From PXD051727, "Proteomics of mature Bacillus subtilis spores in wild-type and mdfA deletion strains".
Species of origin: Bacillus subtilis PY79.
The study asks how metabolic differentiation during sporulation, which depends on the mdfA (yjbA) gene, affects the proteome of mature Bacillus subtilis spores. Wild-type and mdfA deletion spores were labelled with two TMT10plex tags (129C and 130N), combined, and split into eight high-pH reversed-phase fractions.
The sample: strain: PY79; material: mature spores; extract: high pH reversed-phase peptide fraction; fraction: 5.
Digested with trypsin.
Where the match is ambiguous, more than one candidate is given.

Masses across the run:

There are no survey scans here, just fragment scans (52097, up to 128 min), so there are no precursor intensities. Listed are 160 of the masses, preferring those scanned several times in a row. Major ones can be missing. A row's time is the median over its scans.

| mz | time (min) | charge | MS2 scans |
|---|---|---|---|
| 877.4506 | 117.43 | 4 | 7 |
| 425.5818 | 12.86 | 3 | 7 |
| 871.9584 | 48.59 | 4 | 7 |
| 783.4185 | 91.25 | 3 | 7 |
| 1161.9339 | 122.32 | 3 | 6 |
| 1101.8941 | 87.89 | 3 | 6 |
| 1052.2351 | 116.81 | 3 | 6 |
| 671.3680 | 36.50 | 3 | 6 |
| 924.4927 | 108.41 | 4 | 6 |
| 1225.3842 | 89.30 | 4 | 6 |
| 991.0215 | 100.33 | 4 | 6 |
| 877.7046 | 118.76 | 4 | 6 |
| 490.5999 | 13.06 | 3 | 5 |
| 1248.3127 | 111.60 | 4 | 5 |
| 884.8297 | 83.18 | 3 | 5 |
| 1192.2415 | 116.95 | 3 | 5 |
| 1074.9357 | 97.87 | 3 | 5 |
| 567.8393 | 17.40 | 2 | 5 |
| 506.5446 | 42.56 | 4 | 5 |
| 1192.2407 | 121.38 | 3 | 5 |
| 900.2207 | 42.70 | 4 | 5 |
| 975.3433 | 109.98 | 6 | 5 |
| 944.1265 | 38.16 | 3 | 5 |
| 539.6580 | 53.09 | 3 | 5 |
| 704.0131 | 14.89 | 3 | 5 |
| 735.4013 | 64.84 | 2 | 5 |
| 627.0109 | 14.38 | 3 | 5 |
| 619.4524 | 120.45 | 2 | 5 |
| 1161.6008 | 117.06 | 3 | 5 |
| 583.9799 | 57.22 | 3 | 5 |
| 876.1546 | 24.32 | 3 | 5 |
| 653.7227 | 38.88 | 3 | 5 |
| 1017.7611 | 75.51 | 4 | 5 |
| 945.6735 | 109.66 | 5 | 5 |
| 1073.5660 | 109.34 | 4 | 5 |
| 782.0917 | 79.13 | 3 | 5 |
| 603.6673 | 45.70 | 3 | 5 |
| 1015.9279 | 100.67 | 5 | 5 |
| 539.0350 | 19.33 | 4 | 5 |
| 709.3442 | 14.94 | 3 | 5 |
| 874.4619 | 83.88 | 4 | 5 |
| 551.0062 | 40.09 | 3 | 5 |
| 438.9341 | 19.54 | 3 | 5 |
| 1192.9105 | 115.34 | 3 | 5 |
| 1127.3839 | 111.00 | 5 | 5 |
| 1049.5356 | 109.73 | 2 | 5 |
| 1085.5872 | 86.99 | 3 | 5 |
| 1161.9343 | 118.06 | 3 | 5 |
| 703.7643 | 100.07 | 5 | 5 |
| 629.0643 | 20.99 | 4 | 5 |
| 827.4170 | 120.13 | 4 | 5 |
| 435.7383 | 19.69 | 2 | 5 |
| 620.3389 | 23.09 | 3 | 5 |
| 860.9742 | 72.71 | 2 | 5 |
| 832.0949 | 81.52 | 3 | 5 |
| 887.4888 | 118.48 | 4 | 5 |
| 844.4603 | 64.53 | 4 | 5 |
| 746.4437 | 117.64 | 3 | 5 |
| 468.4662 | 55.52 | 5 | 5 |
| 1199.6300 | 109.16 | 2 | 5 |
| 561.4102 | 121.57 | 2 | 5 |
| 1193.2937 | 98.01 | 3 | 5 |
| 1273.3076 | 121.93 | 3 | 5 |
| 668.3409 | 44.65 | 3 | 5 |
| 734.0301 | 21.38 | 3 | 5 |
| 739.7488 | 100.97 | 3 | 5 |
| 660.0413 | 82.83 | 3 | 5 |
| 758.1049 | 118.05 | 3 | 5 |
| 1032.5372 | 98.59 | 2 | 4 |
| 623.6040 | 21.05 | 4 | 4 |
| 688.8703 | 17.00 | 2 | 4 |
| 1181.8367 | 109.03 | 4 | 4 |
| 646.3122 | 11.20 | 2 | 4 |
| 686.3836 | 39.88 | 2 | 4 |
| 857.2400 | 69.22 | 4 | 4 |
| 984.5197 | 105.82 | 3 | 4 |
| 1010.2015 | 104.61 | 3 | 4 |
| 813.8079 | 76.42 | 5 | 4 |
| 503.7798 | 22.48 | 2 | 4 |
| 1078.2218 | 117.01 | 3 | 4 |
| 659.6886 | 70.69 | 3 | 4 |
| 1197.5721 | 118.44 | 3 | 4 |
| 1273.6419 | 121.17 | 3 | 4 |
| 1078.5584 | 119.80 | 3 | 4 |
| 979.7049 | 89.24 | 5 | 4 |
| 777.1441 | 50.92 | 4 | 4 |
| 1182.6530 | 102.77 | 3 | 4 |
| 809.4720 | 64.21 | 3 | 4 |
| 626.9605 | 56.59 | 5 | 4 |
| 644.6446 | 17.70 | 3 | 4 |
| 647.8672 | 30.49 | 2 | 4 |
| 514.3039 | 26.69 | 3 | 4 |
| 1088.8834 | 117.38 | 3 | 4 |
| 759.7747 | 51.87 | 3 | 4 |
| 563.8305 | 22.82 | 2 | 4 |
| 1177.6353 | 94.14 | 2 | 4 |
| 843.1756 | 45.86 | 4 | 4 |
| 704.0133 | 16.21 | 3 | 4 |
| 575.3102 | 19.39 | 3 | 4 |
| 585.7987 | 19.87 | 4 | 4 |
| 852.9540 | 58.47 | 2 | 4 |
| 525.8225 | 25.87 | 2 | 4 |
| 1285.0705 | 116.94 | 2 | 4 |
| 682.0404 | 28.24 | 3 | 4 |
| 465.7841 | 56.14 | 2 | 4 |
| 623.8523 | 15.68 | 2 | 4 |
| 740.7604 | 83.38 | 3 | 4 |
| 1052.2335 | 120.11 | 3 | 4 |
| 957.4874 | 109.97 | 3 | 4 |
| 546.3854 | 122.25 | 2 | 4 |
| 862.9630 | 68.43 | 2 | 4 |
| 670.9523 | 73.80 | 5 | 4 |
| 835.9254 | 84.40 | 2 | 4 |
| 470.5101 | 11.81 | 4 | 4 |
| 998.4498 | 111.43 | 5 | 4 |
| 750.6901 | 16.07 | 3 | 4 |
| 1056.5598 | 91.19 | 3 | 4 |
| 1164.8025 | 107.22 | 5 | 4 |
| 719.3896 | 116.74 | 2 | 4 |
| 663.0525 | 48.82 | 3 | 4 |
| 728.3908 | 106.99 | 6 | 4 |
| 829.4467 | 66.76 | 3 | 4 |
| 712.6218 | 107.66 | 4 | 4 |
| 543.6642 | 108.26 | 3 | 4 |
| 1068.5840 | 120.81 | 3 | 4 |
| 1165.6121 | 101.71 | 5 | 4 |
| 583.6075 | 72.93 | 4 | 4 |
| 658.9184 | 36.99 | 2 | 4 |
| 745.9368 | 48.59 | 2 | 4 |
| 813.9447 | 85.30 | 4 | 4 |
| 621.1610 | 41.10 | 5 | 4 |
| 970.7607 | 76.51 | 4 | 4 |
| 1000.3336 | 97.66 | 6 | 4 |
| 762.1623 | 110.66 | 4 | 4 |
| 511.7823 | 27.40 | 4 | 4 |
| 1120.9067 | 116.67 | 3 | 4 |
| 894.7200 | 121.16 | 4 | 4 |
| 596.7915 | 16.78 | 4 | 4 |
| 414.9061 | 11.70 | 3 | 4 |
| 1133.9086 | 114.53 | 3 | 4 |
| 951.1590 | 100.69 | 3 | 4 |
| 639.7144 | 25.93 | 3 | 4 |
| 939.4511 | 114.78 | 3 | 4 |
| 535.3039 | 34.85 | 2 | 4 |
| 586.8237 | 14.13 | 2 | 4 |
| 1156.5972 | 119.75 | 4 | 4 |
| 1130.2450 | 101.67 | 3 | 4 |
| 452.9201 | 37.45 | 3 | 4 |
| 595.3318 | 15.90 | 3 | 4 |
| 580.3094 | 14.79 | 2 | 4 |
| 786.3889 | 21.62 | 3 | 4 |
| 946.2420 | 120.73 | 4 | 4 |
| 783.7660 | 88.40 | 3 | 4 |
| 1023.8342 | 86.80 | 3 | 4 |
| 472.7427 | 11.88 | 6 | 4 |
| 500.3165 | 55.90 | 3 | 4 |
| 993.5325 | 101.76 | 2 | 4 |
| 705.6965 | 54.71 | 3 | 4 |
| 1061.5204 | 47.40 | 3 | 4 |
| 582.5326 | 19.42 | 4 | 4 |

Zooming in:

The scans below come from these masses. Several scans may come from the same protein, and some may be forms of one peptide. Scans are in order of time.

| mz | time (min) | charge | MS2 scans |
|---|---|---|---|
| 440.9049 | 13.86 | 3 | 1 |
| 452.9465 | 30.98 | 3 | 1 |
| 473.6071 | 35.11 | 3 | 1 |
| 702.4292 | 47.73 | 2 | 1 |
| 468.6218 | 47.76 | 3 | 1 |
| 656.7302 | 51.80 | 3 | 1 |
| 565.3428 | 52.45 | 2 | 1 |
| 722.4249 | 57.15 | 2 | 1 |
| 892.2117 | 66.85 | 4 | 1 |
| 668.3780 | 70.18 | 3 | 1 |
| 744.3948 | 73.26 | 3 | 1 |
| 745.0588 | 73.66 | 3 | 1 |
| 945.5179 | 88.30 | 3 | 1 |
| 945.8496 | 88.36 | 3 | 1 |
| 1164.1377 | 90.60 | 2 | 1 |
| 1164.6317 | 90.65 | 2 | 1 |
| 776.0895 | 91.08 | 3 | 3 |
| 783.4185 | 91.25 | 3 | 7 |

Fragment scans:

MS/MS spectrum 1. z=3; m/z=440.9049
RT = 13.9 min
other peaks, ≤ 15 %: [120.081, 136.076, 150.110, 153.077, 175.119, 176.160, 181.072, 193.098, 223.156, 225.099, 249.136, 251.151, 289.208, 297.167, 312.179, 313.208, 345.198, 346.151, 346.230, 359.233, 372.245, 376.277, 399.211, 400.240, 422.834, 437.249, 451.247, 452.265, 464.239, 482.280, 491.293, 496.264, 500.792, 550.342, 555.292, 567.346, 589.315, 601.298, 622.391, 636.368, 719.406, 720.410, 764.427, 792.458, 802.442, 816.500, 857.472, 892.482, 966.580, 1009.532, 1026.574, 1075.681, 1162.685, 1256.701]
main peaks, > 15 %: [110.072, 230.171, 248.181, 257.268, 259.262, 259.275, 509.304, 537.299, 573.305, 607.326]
Candidates:
1. [TMT6plex]-M[Oxidation]SHSQEK[TMT6plex]	85%
From: Uncharacterized oxidoreductase YjdA (yjdA, O31642)
Assigned peaks: {"immonium H": 110.072, "cleaved tag": 230.171, "y1": 376.277, "b2-CH4SO": 400.240, "b2": 464.239, "b3-CH4SO": 537.299, "a3": 573.305, "b3": 601.298, "y4": 720.410, "y5": 857.472}

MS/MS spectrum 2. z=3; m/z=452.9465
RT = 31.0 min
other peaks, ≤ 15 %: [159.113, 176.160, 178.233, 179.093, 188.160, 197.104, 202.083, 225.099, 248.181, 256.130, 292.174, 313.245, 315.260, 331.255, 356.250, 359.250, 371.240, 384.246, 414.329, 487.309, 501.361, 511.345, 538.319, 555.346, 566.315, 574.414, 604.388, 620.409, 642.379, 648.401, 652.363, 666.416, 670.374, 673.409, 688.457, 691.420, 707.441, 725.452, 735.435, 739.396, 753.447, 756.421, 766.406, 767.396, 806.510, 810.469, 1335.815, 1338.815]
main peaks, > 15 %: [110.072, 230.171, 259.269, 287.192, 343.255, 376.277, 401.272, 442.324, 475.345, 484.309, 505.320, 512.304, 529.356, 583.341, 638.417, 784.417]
Candidates:
1. [TMT6plex]-IVSHSVEK[TMT6plex]	99%
From: Peptide deformylase 2 (defB, Q45495)
Assigned peaks: {"immonium H": 110.072, "cleaved tag": 230.171, "a1": 315.260, "b1": 343.255, "y1-NH3": 359.250, "y1": 376.277, "a2": 414.329, "b2": 442.324, "y2-H2O": 487.309, "a3": 501.361, "y2": 505.320, "b3-H2O": 511.345, "b3": 529.356, "y3": 604.388, "a4": 638.417, "b4-H2O": 648.401, "b4": 666.416, "y4-H2O": 673.409, "y4": 691.420, "a5": 725.452, "b5-H2O": 735.435, "b5": 753.447, "y5-H2O": 810.469}

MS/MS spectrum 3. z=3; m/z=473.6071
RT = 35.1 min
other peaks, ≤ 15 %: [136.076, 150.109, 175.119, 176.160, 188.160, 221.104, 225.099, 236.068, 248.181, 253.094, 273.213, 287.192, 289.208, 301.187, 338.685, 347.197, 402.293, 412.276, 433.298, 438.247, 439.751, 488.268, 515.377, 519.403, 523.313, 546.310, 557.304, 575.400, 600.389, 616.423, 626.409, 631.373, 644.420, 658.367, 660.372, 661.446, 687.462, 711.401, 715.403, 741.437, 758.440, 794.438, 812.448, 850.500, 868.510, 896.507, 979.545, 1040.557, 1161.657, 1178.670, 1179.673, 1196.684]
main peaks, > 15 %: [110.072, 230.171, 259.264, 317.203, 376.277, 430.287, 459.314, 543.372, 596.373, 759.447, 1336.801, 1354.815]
Candidates:
1. [TMT6plex]-SILTDHM[Oxidation]K[TMT6plex]	99%
From: AB hydrolase superfamily protein YvaM (yvaM, O32234)
Assigned peaks: {"immonium H": 110.072, "int(DH-CO)": 225.099, "cleaved tag": 230.171, "int(DH)": 253.094, "a1": 289.208, "b1": 317.203, "y1": 376.277, "a2": 402.293, "b2-H2O": 412.276, "b2": 430.287, "b6-H2O++": 439.751, "y2-CH4SO": 459.314, "a3": 515.377, "y2": 523.313, "b3": 543.372, "y3-CH4SO": 596.373, "a4": 616.423, "b4-H2O": 626.409, "b4": 644.420, "y3": 660.372, "y4-CH4SO": 711.401, "b5-H2O": 741.437, "b5": 759.447, "y5-CH4SO": 812.448, "a6": 868.510, "b6": 896.507, "b7-CH4SO": 979.545}

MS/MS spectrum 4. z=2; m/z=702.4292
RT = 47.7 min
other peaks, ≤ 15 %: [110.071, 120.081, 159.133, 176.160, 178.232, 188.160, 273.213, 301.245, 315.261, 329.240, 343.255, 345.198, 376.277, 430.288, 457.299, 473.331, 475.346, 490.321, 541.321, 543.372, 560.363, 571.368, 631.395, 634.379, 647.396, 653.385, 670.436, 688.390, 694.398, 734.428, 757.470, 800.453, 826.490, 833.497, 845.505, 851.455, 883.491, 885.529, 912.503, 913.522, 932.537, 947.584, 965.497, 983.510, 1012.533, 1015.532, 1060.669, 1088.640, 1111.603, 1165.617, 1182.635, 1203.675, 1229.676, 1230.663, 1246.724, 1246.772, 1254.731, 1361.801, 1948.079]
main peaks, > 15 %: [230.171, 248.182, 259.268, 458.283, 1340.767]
Candidates:
1. [TMT6plex]-DLIVSSSPK[TMT6plex]	99%
From: Spore protein YkvP (ykvP, O31681)
Assigned peaks: {"cleaved tag": 230.171, "b1": 345.198, "y1": 376.277, "a2": 430.288, "b2": 458.283, "y2": 473.331, "a3": 543.372, "y3": 560.363, "b3": 571.368, "y4": 647.396, "b4": 670.436, "y5": 734.428, "b5": 757.470, "b6-H2O": 826.490, "y6": 833.497, "b7-H2O": 913.522}

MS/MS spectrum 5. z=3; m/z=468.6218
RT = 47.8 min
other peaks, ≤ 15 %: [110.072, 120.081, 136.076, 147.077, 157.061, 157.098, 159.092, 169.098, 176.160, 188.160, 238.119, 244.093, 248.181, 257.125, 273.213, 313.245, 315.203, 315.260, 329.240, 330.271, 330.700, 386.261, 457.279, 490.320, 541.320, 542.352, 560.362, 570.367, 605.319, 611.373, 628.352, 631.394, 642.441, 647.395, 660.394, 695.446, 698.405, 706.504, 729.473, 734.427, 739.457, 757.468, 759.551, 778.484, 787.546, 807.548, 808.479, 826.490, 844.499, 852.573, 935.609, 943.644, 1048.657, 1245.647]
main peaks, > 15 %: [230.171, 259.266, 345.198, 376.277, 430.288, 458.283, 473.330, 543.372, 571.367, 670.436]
The same neutral mass as scan 4, at another charge and at about the same time. Recurring here: scan 4's b3, b4, b5, y1, y2, y3, y4 and y5.
Candidates:
1. [TMT6plex]-DLIVSSSPK[TMT6plex]	99%
From: Spore protein YkvP (ykvP, O31681)
Assigned peaks: {"cleaved tag": 230.171, "b1": 345.198, "y1": 376.277, "a2": 430.288, "b2": 458.283, "y2": 473.330, "y3-H2O": 542.352, "a3": 543.372, "y3": 560.362, "b3": 571.367, "a4": 642.441, "y4": 647.395, "b4": 670.436, "a5": 729.473, "y5": 734.427, "b5-H2O": 739.457, "b5": 757.468, "b6-H2O": 826.490, "b6": 844.499}

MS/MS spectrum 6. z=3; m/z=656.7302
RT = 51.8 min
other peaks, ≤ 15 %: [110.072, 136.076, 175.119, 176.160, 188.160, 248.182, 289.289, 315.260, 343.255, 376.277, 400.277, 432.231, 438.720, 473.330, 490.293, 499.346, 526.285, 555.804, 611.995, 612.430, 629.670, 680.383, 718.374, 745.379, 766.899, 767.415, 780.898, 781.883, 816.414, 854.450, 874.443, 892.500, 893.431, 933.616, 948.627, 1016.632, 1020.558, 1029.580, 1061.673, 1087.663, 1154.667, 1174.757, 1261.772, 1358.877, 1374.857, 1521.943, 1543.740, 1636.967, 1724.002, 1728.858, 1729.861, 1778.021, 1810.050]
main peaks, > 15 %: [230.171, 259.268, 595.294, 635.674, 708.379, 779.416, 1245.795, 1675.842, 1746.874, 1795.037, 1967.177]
Candidates: no peptide assigned

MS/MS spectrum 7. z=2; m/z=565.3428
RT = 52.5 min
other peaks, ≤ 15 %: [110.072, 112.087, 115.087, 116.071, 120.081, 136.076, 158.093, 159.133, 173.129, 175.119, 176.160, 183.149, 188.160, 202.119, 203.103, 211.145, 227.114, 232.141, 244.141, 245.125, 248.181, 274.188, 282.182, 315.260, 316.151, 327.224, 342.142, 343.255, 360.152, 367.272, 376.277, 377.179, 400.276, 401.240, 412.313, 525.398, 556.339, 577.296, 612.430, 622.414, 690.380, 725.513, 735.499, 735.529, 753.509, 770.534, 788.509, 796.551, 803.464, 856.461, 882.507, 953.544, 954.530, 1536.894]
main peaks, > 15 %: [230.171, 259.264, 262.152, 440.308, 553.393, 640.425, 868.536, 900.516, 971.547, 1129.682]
Candidates:
1. [TMT6plex]-PLISIDSR	99%
From: AB hydrolase superfamily protein YvaM (yvaM, O32234)
Assigned peaks: {"immonium R-NH3": 112.087, "y1-NH3": 158.093, "y1": 175.119, "cleaved tag": 230.171, "y2-H2O": 244.141, "y2-NH3": 245.125, "y2": 262.152, "int(SID)": 316.151, "b1": 327.224, "y3-NH3": 360.152, "y3": 377.179, "a2": 412.313, "b2": 440.308, "a3": 525.398, "b3": 553.393, "p-H2O++": 556.339, "y5": 577.296, "a4": 612.430, "b4-H2O": 622.414, "b4": 640.425, "y6": 690.380, "a5": 725.513, "b5-H2O": 735.499, "b5": 753.509, "y7": 803.464, "b6": 868.536, "p": 1129.682}

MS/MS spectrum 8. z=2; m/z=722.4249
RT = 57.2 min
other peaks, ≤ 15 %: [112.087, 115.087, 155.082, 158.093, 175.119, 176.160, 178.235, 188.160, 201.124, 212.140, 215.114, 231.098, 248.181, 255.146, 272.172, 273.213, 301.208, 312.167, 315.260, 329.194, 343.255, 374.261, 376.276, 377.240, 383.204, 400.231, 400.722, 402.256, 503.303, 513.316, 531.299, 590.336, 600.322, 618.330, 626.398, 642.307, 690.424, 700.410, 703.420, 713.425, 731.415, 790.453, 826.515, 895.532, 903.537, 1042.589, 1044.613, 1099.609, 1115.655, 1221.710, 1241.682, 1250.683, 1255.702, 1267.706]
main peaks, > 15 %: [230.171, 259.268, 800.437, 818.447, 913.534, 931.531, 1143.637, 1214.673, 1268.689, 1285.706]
Candidates:
1. [TMT6plex]-ATESLSIIAGPR	99%
From: Ca(2+)/H(+) antiporter ChaA (chaA, O34840)
Assigned peaks: {"immonium R-NH3": 112.087, "int(GP)": 155.082, "y1-NH3": 158.093, "y1": 175.119, "int(SL)": 201.124, "cleaved tag": 230.171, "int(TE)": 231.098, "y2-NH3": 255.146, "y2": 272.172, "a1": 273.213, "b1": 301.208, "y3-NH3": 312.167, "y3": 329.194, "a2": 374.261, "y4-NH3": 383.204, "y4": 400.231, "b2": 402.256, "a3": 503.303, "y5": 513.316, "b3": 531.299, "a4": 590.336, "b4-H2O": 600.322, "b4": 618.330, "y6": 626.398, "a5": 703.420, "y7": 713.425, "b5": 731.415, "a6": 790.453, "b6-H2O": 800.437, "b6": 818.447, "y8": 826.515, "y9-H2O": 895.532, "a7": 903.537, "b7": 931.531, "y10": 1042.589, "b8": 1044.613, "b9": 1115.655, "y11": 1143.637}

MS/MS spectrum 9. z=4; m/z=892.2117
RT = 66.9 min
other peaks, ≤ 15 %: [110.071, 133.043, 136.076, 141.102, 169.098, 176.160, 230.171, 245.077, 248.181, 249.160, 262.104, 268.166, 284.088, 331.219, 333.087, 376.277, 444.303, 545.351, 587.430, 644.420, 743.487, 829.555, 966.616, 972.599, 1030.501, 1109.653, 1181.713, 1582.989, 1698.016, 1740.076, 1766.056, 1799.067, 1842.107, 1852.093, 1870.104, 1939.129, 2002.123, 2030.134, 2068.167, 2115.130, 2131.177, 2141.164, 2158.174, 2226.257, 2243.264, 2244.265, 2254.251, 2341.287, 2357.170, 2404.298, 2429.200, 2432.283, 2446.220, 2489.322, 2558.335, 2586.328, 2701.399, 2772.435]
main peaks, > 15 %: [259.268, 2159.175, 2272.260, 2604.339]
Candidates:
1. [TMT6plex]-K[TMT6plex]ADQAHWHQYYLDSLGYNC[Carbamidomethyl]IEQLPR isolated at M+2	15%
2. [TMT6plex]-K[TMT6plex]ADQAHWHQYYLDSLGYN[Deamidated]C[Carbamidomethyl]IEQLPR isolated at M+1	10%
3. [TMT6plex]-K[TMT6plex]ADQAHWHQYYLDSLGYNC[Carbamidomethyl]IEQ[Deamidated]LPR isolated at M+1	5%
Deamidation and a 13C precursor both add about 1 Da.
From: AB hydrolase superfamily protein YvaM (yvaM, O32234), if the peptide is right
Assigned peaks under the best match: {"immonium H": 110.071, "immonium C(cam)": 133.043, "immonium Y": 136.076, "cleaved tag": 230.171, "b1": 587.430, "b5": 972.599, "b6": 1109.653}

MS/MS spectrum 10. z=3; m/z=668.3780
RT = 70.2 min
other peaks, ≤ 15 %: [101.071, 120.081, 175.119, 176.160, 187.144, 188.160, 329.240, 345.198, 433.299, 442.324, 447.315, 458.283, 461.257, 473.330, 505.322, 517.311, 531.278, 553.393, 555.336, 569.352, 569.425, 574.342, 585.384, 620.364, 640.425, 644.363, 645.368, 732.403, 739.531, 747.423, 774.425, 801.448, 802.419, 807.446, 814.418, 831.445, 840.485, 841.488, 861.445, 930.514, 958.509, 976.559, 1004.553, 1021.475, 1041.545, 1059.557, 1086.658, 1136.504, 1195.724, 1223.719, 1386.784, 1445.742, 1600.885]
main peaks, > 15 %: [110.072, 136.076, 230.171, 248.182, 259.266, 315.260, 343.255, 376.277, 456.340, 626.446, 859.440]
Candidates:
1. [TMT6plex]-IIIGLQNC[Carbamidomethyl]ESQLTQR isolated at M+1	45%
2. [TMT6plex]-IIIGLQN[Deamidated]C[Carbamidomethyl]ESQLTQR	40%
Deamidation and a 13C precursor both add about 1 Da.
From: Spore protein YkvP (ykvP, O31681)
Assigned peaks under the best match: {"immonium Q": 101.071, "y1": 175.119, "cleaved tag": 230.171, "a1": 315.260, "b1": 343.255, "b2": 456.340, "y4": 517.311, "b3": 569.425, "b4": 626.446, "y5": 645.368, "y6": 732.403, "b5": 739.531, "y7": 861.445, "y8": 1021.475}

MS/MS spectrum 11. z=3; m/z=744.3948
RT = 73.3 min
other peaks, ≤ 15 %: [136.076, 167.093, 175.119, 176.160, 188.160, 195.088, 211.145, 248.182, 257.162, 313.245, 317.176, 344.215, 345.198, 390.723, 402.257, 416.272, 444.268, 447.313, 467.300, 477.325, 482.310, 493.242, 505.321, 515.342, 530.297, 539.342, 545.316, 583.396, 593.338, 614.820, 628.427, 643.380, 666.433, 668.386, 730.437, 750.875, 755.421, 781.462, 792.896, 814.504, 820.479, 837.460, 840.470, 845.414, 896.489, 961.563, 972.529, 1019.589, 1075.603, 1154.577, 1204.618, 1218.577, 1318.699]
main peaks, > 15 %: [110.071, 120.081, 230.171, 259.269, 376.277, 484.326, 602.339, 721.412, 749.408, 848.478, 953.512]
Candidates:
1. [TMT6plex]-NWIHGYLDYTEAYK[TMT6plex]	85%
From: Spore protein YkvP (ykvP, O31681)
Assigned peaks: {"immonium H": 110.071, "immonium Y": 136.076, "cleaved tag": 230.171, "b1": 344.215, "y1": 376.277, "b4++": 390.723, "b2": 530.297, "y2": 539.342, "b8++": 614.820, "b3": 643.380, "y4-H2O": 721.412, "b5": 837.460, "y5": 840.470}
Probably co-isolated: [TMT6plex]-DVTGFVLGGHGDDM[Oxidation]VPLVR (3+, m/z 743.72): y1 175.119, b2 444.268, y4 484.326, b3 545.316, y5 583.396, b4 602.339, b5 749.408, b6 848.478, b7 961.563, b9 1075.603

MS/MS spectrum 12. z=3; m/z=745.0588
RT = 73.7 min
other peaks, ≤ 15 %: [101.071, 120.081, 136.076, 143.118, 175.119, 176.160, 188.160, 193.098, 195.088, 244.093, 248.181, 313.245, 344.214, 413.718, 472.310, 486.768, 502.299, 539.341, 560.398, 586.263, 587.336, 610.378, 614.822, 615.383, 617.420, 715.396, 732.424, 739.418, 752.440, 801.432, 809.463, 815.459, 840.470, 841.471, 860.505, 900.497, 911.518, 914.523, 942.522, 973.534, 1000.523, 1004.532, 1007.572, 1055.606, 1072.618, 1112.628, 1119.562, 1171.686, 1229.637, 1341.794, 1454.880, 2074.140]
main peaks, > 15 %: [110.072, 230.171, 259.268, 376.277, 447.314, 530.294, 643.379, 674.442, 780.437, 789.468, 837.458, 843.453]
Candidates:
1. [TMT6plex]-NWIHGYLDYTEAYK[TMT6plex] isolated at M+2	99%
From: Spore protein YkvP (ykvP, O31681)
Assigned peaks: {"immonium H": 110.072, "immonium Y": 136.076, "cleaved tag": 230.171, "b1": 344.214, "y1": 376.277, "a2": 502.299, "b2": 530.294, "y2": 539.341, "y3": 610.378, "b8++": 614.822, "a3": 615.383, "b3": 643.379, "y4": 739.418, "a4": 752.440, "b4": 780.437, "a5": 809.463, "b5": 837.458, "y5": 840.470, "y5 13C": 841.471, "b6": 1000.523}

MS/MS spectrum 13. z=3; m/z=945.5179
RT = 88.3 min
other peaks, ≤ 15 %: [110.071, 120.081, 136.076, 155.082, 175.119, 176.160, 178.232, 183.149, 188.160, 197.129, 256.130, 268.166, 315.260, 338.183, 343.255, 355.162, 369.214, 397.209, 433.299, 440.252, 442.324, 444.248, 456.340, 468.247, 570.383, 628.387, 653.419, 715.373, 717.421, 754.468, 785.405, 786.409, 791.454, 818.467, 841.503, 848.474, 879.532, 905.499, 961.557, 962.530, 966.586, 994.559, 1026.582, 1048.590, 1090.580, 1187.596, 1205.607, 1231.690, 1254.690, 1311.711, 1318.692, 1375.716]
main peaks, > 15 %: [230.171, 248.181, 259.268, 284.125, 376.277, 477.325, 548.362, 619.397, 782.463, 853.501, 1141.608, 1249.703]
Candidates:
1. [TMT6plex]-IINM[Oxidation]TSGQDLGPLPGELAYAATK[TMT6plex]	99%
From: Uncharacterized oxidoreductase YjdA (yjdA, O31642)
Assigned peaks: {"immonium Y": 136.076, "int(GP)": 155.082, "cleaved tag": 230.171, "int(LGP)": 268.166, "int(PGE)": 284.125, "a1": 315.260, "b1": 343.255, "y1": 376.277, "int(LPGE)": 397.209, "b2": 456.340, "int(PGELA)": 468.247, "y2": 477.325, "y3": 548.362, "b3": 570.383, "y4": 619.397, "b4-CH4SO": 653.419, "b4": 717.421, "b5-CH4SO": 754.468, "y5": 782.463, "b5": 818.467, "b6-CH4SO": 841.503, "y6": 853.501, "b6": 905.499, "y7": 966.586, "b8-CH4SO": 1026.582, "b8": 1090.580, "b9-CH4SO": 1141.608, "b9-H2O": 1187.596, "b9": 1205.607, "y10-H2O": 1231.690, "y10": 1249.703, "b10-CH4SO": 1254.690, "b11-CH4SO": 1311.711, "b10": 1318.692, "b11": 1375.716}

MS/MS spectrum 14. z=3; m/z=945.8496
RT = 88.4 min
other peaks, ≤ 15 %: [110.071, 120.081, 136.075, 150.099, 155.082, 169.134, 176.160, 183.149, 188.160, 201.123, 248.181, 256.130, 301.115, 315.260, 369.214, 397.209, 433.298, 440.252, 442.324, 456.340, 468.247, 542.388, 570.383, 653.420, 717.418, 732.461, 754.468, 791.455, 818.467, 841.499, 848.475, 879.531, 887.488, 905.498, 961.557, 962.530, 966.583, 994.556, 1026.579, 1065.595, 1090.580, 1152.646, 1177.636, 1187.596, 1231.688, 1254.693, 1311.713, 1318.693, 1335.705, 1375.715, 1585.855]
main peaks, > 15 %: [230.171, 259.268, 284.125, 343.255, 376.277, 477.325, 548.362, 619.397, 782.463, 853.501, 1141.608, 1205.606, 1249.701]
Candidates:
1. [TMT6plex]-IINM[Oxidation]TSGQDLGPLPGELAYAATK[TMT6plex] isolated at M+1	99%
From: Uncharacterized oxidoreductase YjdA (yjdA, O31642)
Assigned peaks: {"immonium Y": 136.075, "int(GP)": 155.082, "cleaved tag": 230.171, "int(PGE)": 284.125, "int(GQD)": 301.115, "a1": 315.260, "b1": 343.255, "y1": 376.277, "int(LPGE)": 397.209, "b2": 456.340, "int(PGELA)": 468.247, "y2": 477.325, "a3": 542.388, "y3": 548.362, "b3": 570.383, "y4": 619.397, "b4-CH4SO": 653.420, "b4": 717.418, "b5-CH4SO": 754.468, "y5": 782.463, "b5": 818.467, "b6-CH4SO": 841.499, "y6": 853.501, "b6-H2O": 887.488, "b6": 905.498, "y7": 966.583, "b8-CH4SO": 1026.579, "b8": 1090.580, "b9-CH4SO": 1141.608, "y9": 1152.646, "b9-H2O": 1187.596, "b9": 1205.606, "y10-H2O": 1231.688, "y10": 1249.701, "b10-CH4SO": 1254.693, "b11-CH4SO": 1311.713, "b10": 1318.693, "b11": 1375.715, "b13": 1585.855}

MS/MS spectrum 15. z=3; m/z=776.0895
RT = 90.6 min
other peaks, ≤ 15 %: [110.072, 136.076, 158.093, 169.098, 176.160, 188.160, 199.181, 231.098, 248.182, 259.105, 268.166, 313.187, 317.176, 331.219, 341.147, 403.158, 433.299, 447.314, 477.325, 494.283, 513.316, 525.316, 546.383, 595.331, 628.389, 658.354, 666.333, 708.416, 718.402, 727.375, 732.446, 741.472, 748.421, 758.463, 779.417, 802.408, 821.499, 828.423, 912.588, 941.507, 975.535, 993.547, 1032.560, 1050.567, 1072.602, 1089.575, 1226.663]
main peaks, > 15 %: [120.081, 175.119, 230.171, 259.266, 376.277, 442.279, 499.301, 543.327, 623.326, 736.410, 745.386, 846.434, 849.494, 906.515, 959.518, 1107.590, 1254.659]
Candidates:
1. [TMT6plex]-TYEILGSGGFLLTSDTPAVR	99%
From: Spore protein YkvP (ykvP, O31681)
Assigned peaks: {"immonium F": 120.081, "immonium Y": 136.076, "y1-NH3": 158.093, "int(PA)": 169.098, "y1": 175.119, "cleaved tag": 230.171, "int(GSGG)": 259.105, "int(PAV)": 268.166, "b1": 331.219, "y4": 442.279, "b2": 494.283, "y5-H2O": 525.316, "y5": 543.327, "a3": 595.331, "b3": 623.326, "y6": 658.354, "a4": 708.416, "b4-H2O": 718.402, "y7-H2O": 727.375, "b4": 736.410, "y7": 745.386, "a5": 821.499, "y8-H2O": 828.423, "y8": 846.434, "b5": 849.494, "b6": 906.515, "y9-H2O": 941.507, "y9": 959.518, "b7-H2O": 975.535, "b7": 993.547, "b8-H2O": 1032.560, "b8": 1050.567, "y10": 1072.602, "b9-H2O": 1089.575, "b9": 1107.590, "a10": 1226.663, "b10": 1254.659}

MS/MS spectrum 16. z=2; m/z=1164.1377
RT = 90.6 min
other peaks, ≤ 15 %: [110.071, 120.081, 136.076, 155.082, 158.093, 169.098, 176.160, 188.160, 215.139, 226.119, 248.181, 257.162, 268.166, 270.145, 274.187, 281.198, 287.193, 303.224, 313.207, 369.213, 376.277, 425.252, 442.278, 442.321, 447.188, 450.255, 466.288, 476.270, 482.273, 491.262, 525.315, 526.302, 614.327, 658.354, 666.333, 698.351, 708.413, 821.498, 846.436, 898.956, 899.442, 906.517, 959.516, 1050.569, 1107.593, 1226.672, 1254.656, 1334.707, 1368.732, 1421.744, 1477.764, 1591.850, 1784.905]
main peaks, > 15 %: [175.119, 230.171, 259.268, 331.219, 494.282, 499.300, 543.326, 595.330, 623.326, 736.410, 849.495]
Candidates:
1. [TMT6plex]-TYEILGSGGFLLTSDTPAVR isolated at M+1	99%
From: Spore protein YkvP (ykvP, O31681)
Assigned peaks: {"immonium F": 120.081, "immonium Y": 136.076, "y1-NH3": 158.093, "int(PA)": 169.098, "y1": 175.119, "int(LT)": 215.139, "cleaved tag": 230.171, "y2-NH3": 257.162, "int(PAV)": 268.166, "int(TPA)": 270.145, "y2": 274.187, "a1": 303.224, "b1": 331.219, "int(TPAV)": 369.213, "y4-NH3": 425.252, "y4": 442.278, "a2": 466.288, "b2-H2O": 476.270, "b2": 494.282, "y5-H2O": 525.315, "y5-NH3": 526.302, "y5": 543.326, "a3": 595.330, "b3": 623.326, "y6": 658.354, "a4": 708.413, "b4": 736.410, "a5": 821.498, "y8": 846.436, "b5": 849.495, "b6": 906.517, "y9": 959.516, "b8": 1050.569, "b9": 1107.593, "a10": 1226.672, "b10": 1254.656, "y15": 1477.764}

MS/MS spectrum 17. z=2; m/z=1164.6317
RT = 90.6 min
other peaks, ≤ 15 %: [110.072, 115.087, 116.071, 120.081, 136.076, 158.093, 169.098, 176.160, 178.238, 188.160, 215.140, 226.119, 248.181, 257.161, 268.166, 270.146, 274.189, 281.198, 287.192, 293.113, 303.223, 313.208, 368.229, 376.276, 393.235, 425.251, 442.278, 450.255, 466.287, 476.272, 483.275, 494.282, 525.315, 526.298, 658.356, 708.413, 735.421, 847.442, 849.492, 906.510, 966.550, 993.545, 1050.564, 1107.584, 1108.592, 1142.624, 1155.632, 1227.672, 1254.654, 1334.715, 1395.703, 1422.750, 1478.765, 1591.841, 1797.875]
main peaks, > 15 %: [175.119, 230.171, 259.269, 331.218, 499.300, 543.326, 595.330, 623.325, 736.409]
Candidates:
1. [TMT6plex]-TYEILGSGGFLLTSDTPAVR isolated at M+2	99%
From: Spore protein YkvP (ykvP, O31681)
Assigned peaks: {"immonium F": 120.081, "immonium Y": 136.076, "y1-NH3": 158.093, "int(PA)": 169.098, "y1": 175.119, "int(LT)": 215.140, "cleaved tag": 230.171, "y2-NH3": 257.161, "int(PAV)": 268.166, "int(TPA)": 270.146, "y2": 274.189, "int(YE)": 293.113, "a1": 303.223, "b1": 331.218, "y4-NH3": 425.251, "y4": 442.278, "a2": 466.287, "b2-H2O": 476.272, "b2": 494.282, "y5-H2O": 525.315, "y5-NH3": 526.298, "y5": 543.326, "a3": 595.330, "b3": 623.325, "y6": 658.356, "a4": 708.413, "b4": 736.409, "b5": 849.492, "b6": 906.510, "b7": 993.545, "b8": 1050.564, "b9": 1107.584, "b9 13C": 1108.592, "b10": 1254.654}

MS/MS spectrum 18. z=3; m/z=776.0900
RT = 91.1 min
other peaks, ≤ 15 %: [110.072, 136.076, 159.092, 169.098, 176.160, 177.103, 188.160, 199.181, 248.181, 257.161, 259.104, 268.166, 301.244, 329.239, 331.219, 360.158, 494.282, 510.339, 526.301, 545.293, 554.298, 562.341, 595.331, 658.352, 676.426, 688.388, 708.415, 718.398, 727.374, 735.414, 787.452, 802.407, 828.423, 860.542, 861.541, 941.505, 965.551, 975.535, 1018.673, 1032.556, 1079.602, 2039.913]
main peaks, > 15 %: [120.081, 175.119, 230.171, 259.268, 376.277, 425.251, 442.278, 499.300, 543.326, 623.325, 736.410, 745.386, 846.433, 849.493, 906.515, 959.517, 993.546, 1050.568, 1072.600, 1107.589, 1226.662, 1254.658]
Same precursor as scan 15. Shared peaks include that scan's y1, y4, y5, y6, y7, y8, y9 and y10.
Candidates:
1. [TMT6plex]-TYEILGSGGFLLTSDTPAVR	99%
From: Spore protein YkvP (ykvP, O31681)
Assigned peaks: {"immonium F": 120.081, "immonium Y": 136.076, "int(PA)": 169.098, "y1": 175.119, "cleaved tag": 230.171, "y2-NH3": 257.161, "int(GSGG)": 259.104, "int(PAV)": 268.166, "b1": 331.219, "y4-NH3": 425.251, "y4": 442.278, "b2": 494.282, "y5-NH3": 526.301, "y5": 543.326, "a3": 595.331, "b3": 623.325, "y6": 658.352, "a4": 708.415, "b4-H2O": 718.398, "y7-H2O": 727.374, "b4": 736.410, "y7": 745.386, "y8-H2O": 828.423, "y8": 846.433, "b5": 849.493, "b6": 906.515, "y9-H2O": 941.505, "y9": 959.517, "a7": 965.551, "b7-H2O": 975.535, "b7": 993.546, "b8-H2O": 1032.556, "b8": 1050.568, "y10": 1072.600, "a9": 1079.602, "b9": 1107.589, "a10": 1226.662, "b10": 1254.658}

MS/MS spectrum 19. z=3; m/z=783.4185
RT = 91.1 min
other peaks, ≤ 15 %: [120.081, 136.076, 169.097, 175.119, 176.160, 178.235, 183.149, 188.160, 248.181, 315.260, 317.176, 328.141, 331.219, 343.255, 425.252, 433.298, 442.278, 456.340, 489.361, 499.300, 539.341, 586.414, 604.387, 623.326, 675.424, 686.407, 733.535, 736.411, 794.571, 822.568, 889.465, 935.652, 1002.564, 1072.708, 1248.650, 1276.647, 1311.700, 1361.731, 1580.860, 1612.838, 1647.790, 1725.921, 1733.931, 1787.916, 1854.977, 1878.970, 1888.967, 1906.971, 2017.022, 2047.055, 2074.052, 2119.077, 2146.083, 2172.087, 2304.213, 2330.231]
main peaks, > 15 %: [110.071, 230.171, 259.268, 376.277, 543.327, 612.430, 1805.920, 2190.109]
Candidates:
1. [TMT6plex]-TYEILGSGGFLLTSDTPAVR, carrying a sodium ion in place of a proton (+21.982 Da) at an undetermined site	40%
From: Spore protein YkvP (ykvP, O31681), if the peptide is right
Assigned peaks: {"immonium F": 120.081, "immonium Y": 136.076, "y1": 175.119, "cleaved tag": 230.171, "b1": 331.219, "y4-NH3": 425.252, "y4": 442.278, "y5": 543.327, "b3": 623.326, "b4": 736.411, "y16": 1612.838, "y17": 1725.921, "b15-H2O": 1787.916, "b15": 1805.920, "y18": 1854.977, "a16": 1878.970, "b16-H2O": 1888.967, "b16": 1906.971}

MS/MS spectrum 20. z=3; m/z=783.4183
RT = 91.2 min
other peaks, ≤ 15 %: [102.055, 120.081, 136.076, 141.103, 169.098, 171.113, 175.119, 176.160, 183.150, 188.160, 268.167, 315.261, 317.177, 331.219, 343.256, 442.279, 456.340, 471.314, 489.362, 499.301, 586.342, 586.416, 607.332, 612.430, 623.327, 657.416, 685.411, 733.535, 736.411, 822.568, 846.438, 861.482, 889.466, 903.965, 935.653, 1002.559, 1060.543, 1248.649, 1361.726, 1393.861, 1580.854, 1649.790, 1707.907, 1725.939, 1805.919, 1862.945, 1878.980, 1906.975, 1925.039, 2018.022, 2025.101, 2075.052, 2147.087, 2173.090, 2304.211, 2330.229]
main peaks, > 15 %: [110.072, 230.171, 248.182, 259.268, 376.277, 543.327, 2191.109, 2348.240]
Candidates:
1. [TMT6plex]-TYEILGSGGFLLTSDTPAVR + a sodium ion in place of a proton (+21.982 Da) (site open)	35%
From: Spore protein YkvP (ykvP, O31681), if the peptide is right
Assigned peaks: {"immonium E": 102.055, "immonium F": 120.081, "immonium Y": 136.076, "y1": 175.119, "cleaved tag": 230.171, "b1": 331.219, "y4": 442.279, "y5": 543.327, "b3": 623.327, "b4": 736.411, "y17-H2O": 1707.907, "b15": 1805.919, "a16": 1878.980, "b16": 1906.975, "y19": 2018.022, "b18": 2075.052, "p": 2348.240}

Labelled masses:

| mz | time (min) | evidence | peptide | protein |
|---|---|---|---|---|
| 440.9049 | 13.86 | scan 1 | [TMT6plex]-M[Oxidation]SHSQEK[TMT6plex] | yjdA |
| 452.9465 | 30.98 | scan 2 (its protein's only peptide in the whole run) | [TMT6plex]-IVSHSVEK[TMT6plex] | defB (rests on one peptide) |
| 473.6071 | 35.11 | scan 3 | [TMT6plex]-SILTDHM[Oxidation]K[TMT6plex] | yvaM |
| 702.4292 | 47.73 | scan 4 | [TMT6plex]-DLIVSSSPK[TMT6plex] | ykvP |
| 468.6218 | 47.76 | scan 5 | [TMT6plex]-DLIVSSSPK[TMT6plex] | ykvP |
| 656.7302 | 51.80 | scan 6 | unassigned | - |
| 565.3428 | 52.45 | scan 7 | [TMT6plex]-PLISIDSR | yvaM |
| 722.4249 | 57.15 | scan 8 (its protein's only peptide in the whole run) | [TMT6plex]-ATESLSIIAGPR | chaA (rests on one peptide) |
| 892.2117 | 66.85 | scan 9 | [TMT6plex]-K[TMT6plex]ADQAHWHQYYLDSLGYNC[Carbamidomethyl]IEQLPR isolated at M+2 (only a guess) | yvaM, if the peptide is right |
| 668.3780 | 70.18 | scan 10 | [TMT6plex]-IIIGLQNC[Carbamidomethyl]ESQLTQR isolated at M+1 (uncertain) | ykvP |
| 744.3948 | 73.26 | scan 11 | [TMT6plex]-NWIHGYLDYTEAYK[TMT6plex] | ykvP |
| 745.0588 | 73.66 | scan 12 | [TMT6plex]-NWIHGYLDYTEAYK[TMT6plex] isolated at M+2 | ykvP |
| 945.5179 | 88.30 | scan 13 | [TMT6plex]-IINM[Oxidation]TSGQDLGPLPGELAYAATK[TMT6plex] | yjdA |
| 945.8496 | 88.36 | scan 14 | [TMT6plex]-IINM[Oxidation]TSGQDLGPLPGELAYAATK[TMT6plex] isolated at M+1 | yjdA |
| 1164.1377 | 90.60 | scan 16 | [TMT6plex]-TYEILGSGGFLLTSDTPAVR isolated at M+1 | ykvP |
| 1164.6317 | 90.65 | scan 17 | [TMT6plex]-TYEILGSGGFLLTSDTPAVR isolated at M+2 | ykvP |
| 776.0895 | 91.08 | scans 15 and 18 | [TMT6plex]-TYEILGSGGFLLTSDTPAVR | ykvP |
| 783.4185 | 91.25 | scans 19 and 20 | [TMT6plex]-TYEILGSGGFLLTSDTPAVR and a sodium ion in place of a proton (+21.982 Da), position not fixed by the fragments (only a guess) | ykvP, if the peptide is right |

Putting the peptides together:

- Scans 1, 13 and 14: 2 peptides of Uncharacterized oxidoreductase YjdA (yjdA, O31642). These scans cover residues 1-7 and 143-165 of its 251 residues.
- Scans 3 and 7: 2 peptides of AB hydrolase superfamily protein YvaM (yvaM, O32234). These scans cover residues 2-9 and 161-168 of its 256 residues. Scan 9 may belong here too.
- Scans 4, 5, 10, 11, 12, 15, 16, 17 and 18: 4 peptides of Spore protein YkvP (ykvP, O31681). These scans cover residues 206-219, 226-260 and 268-276 of its 399 residues. Scans 19 and 20 may belong here too.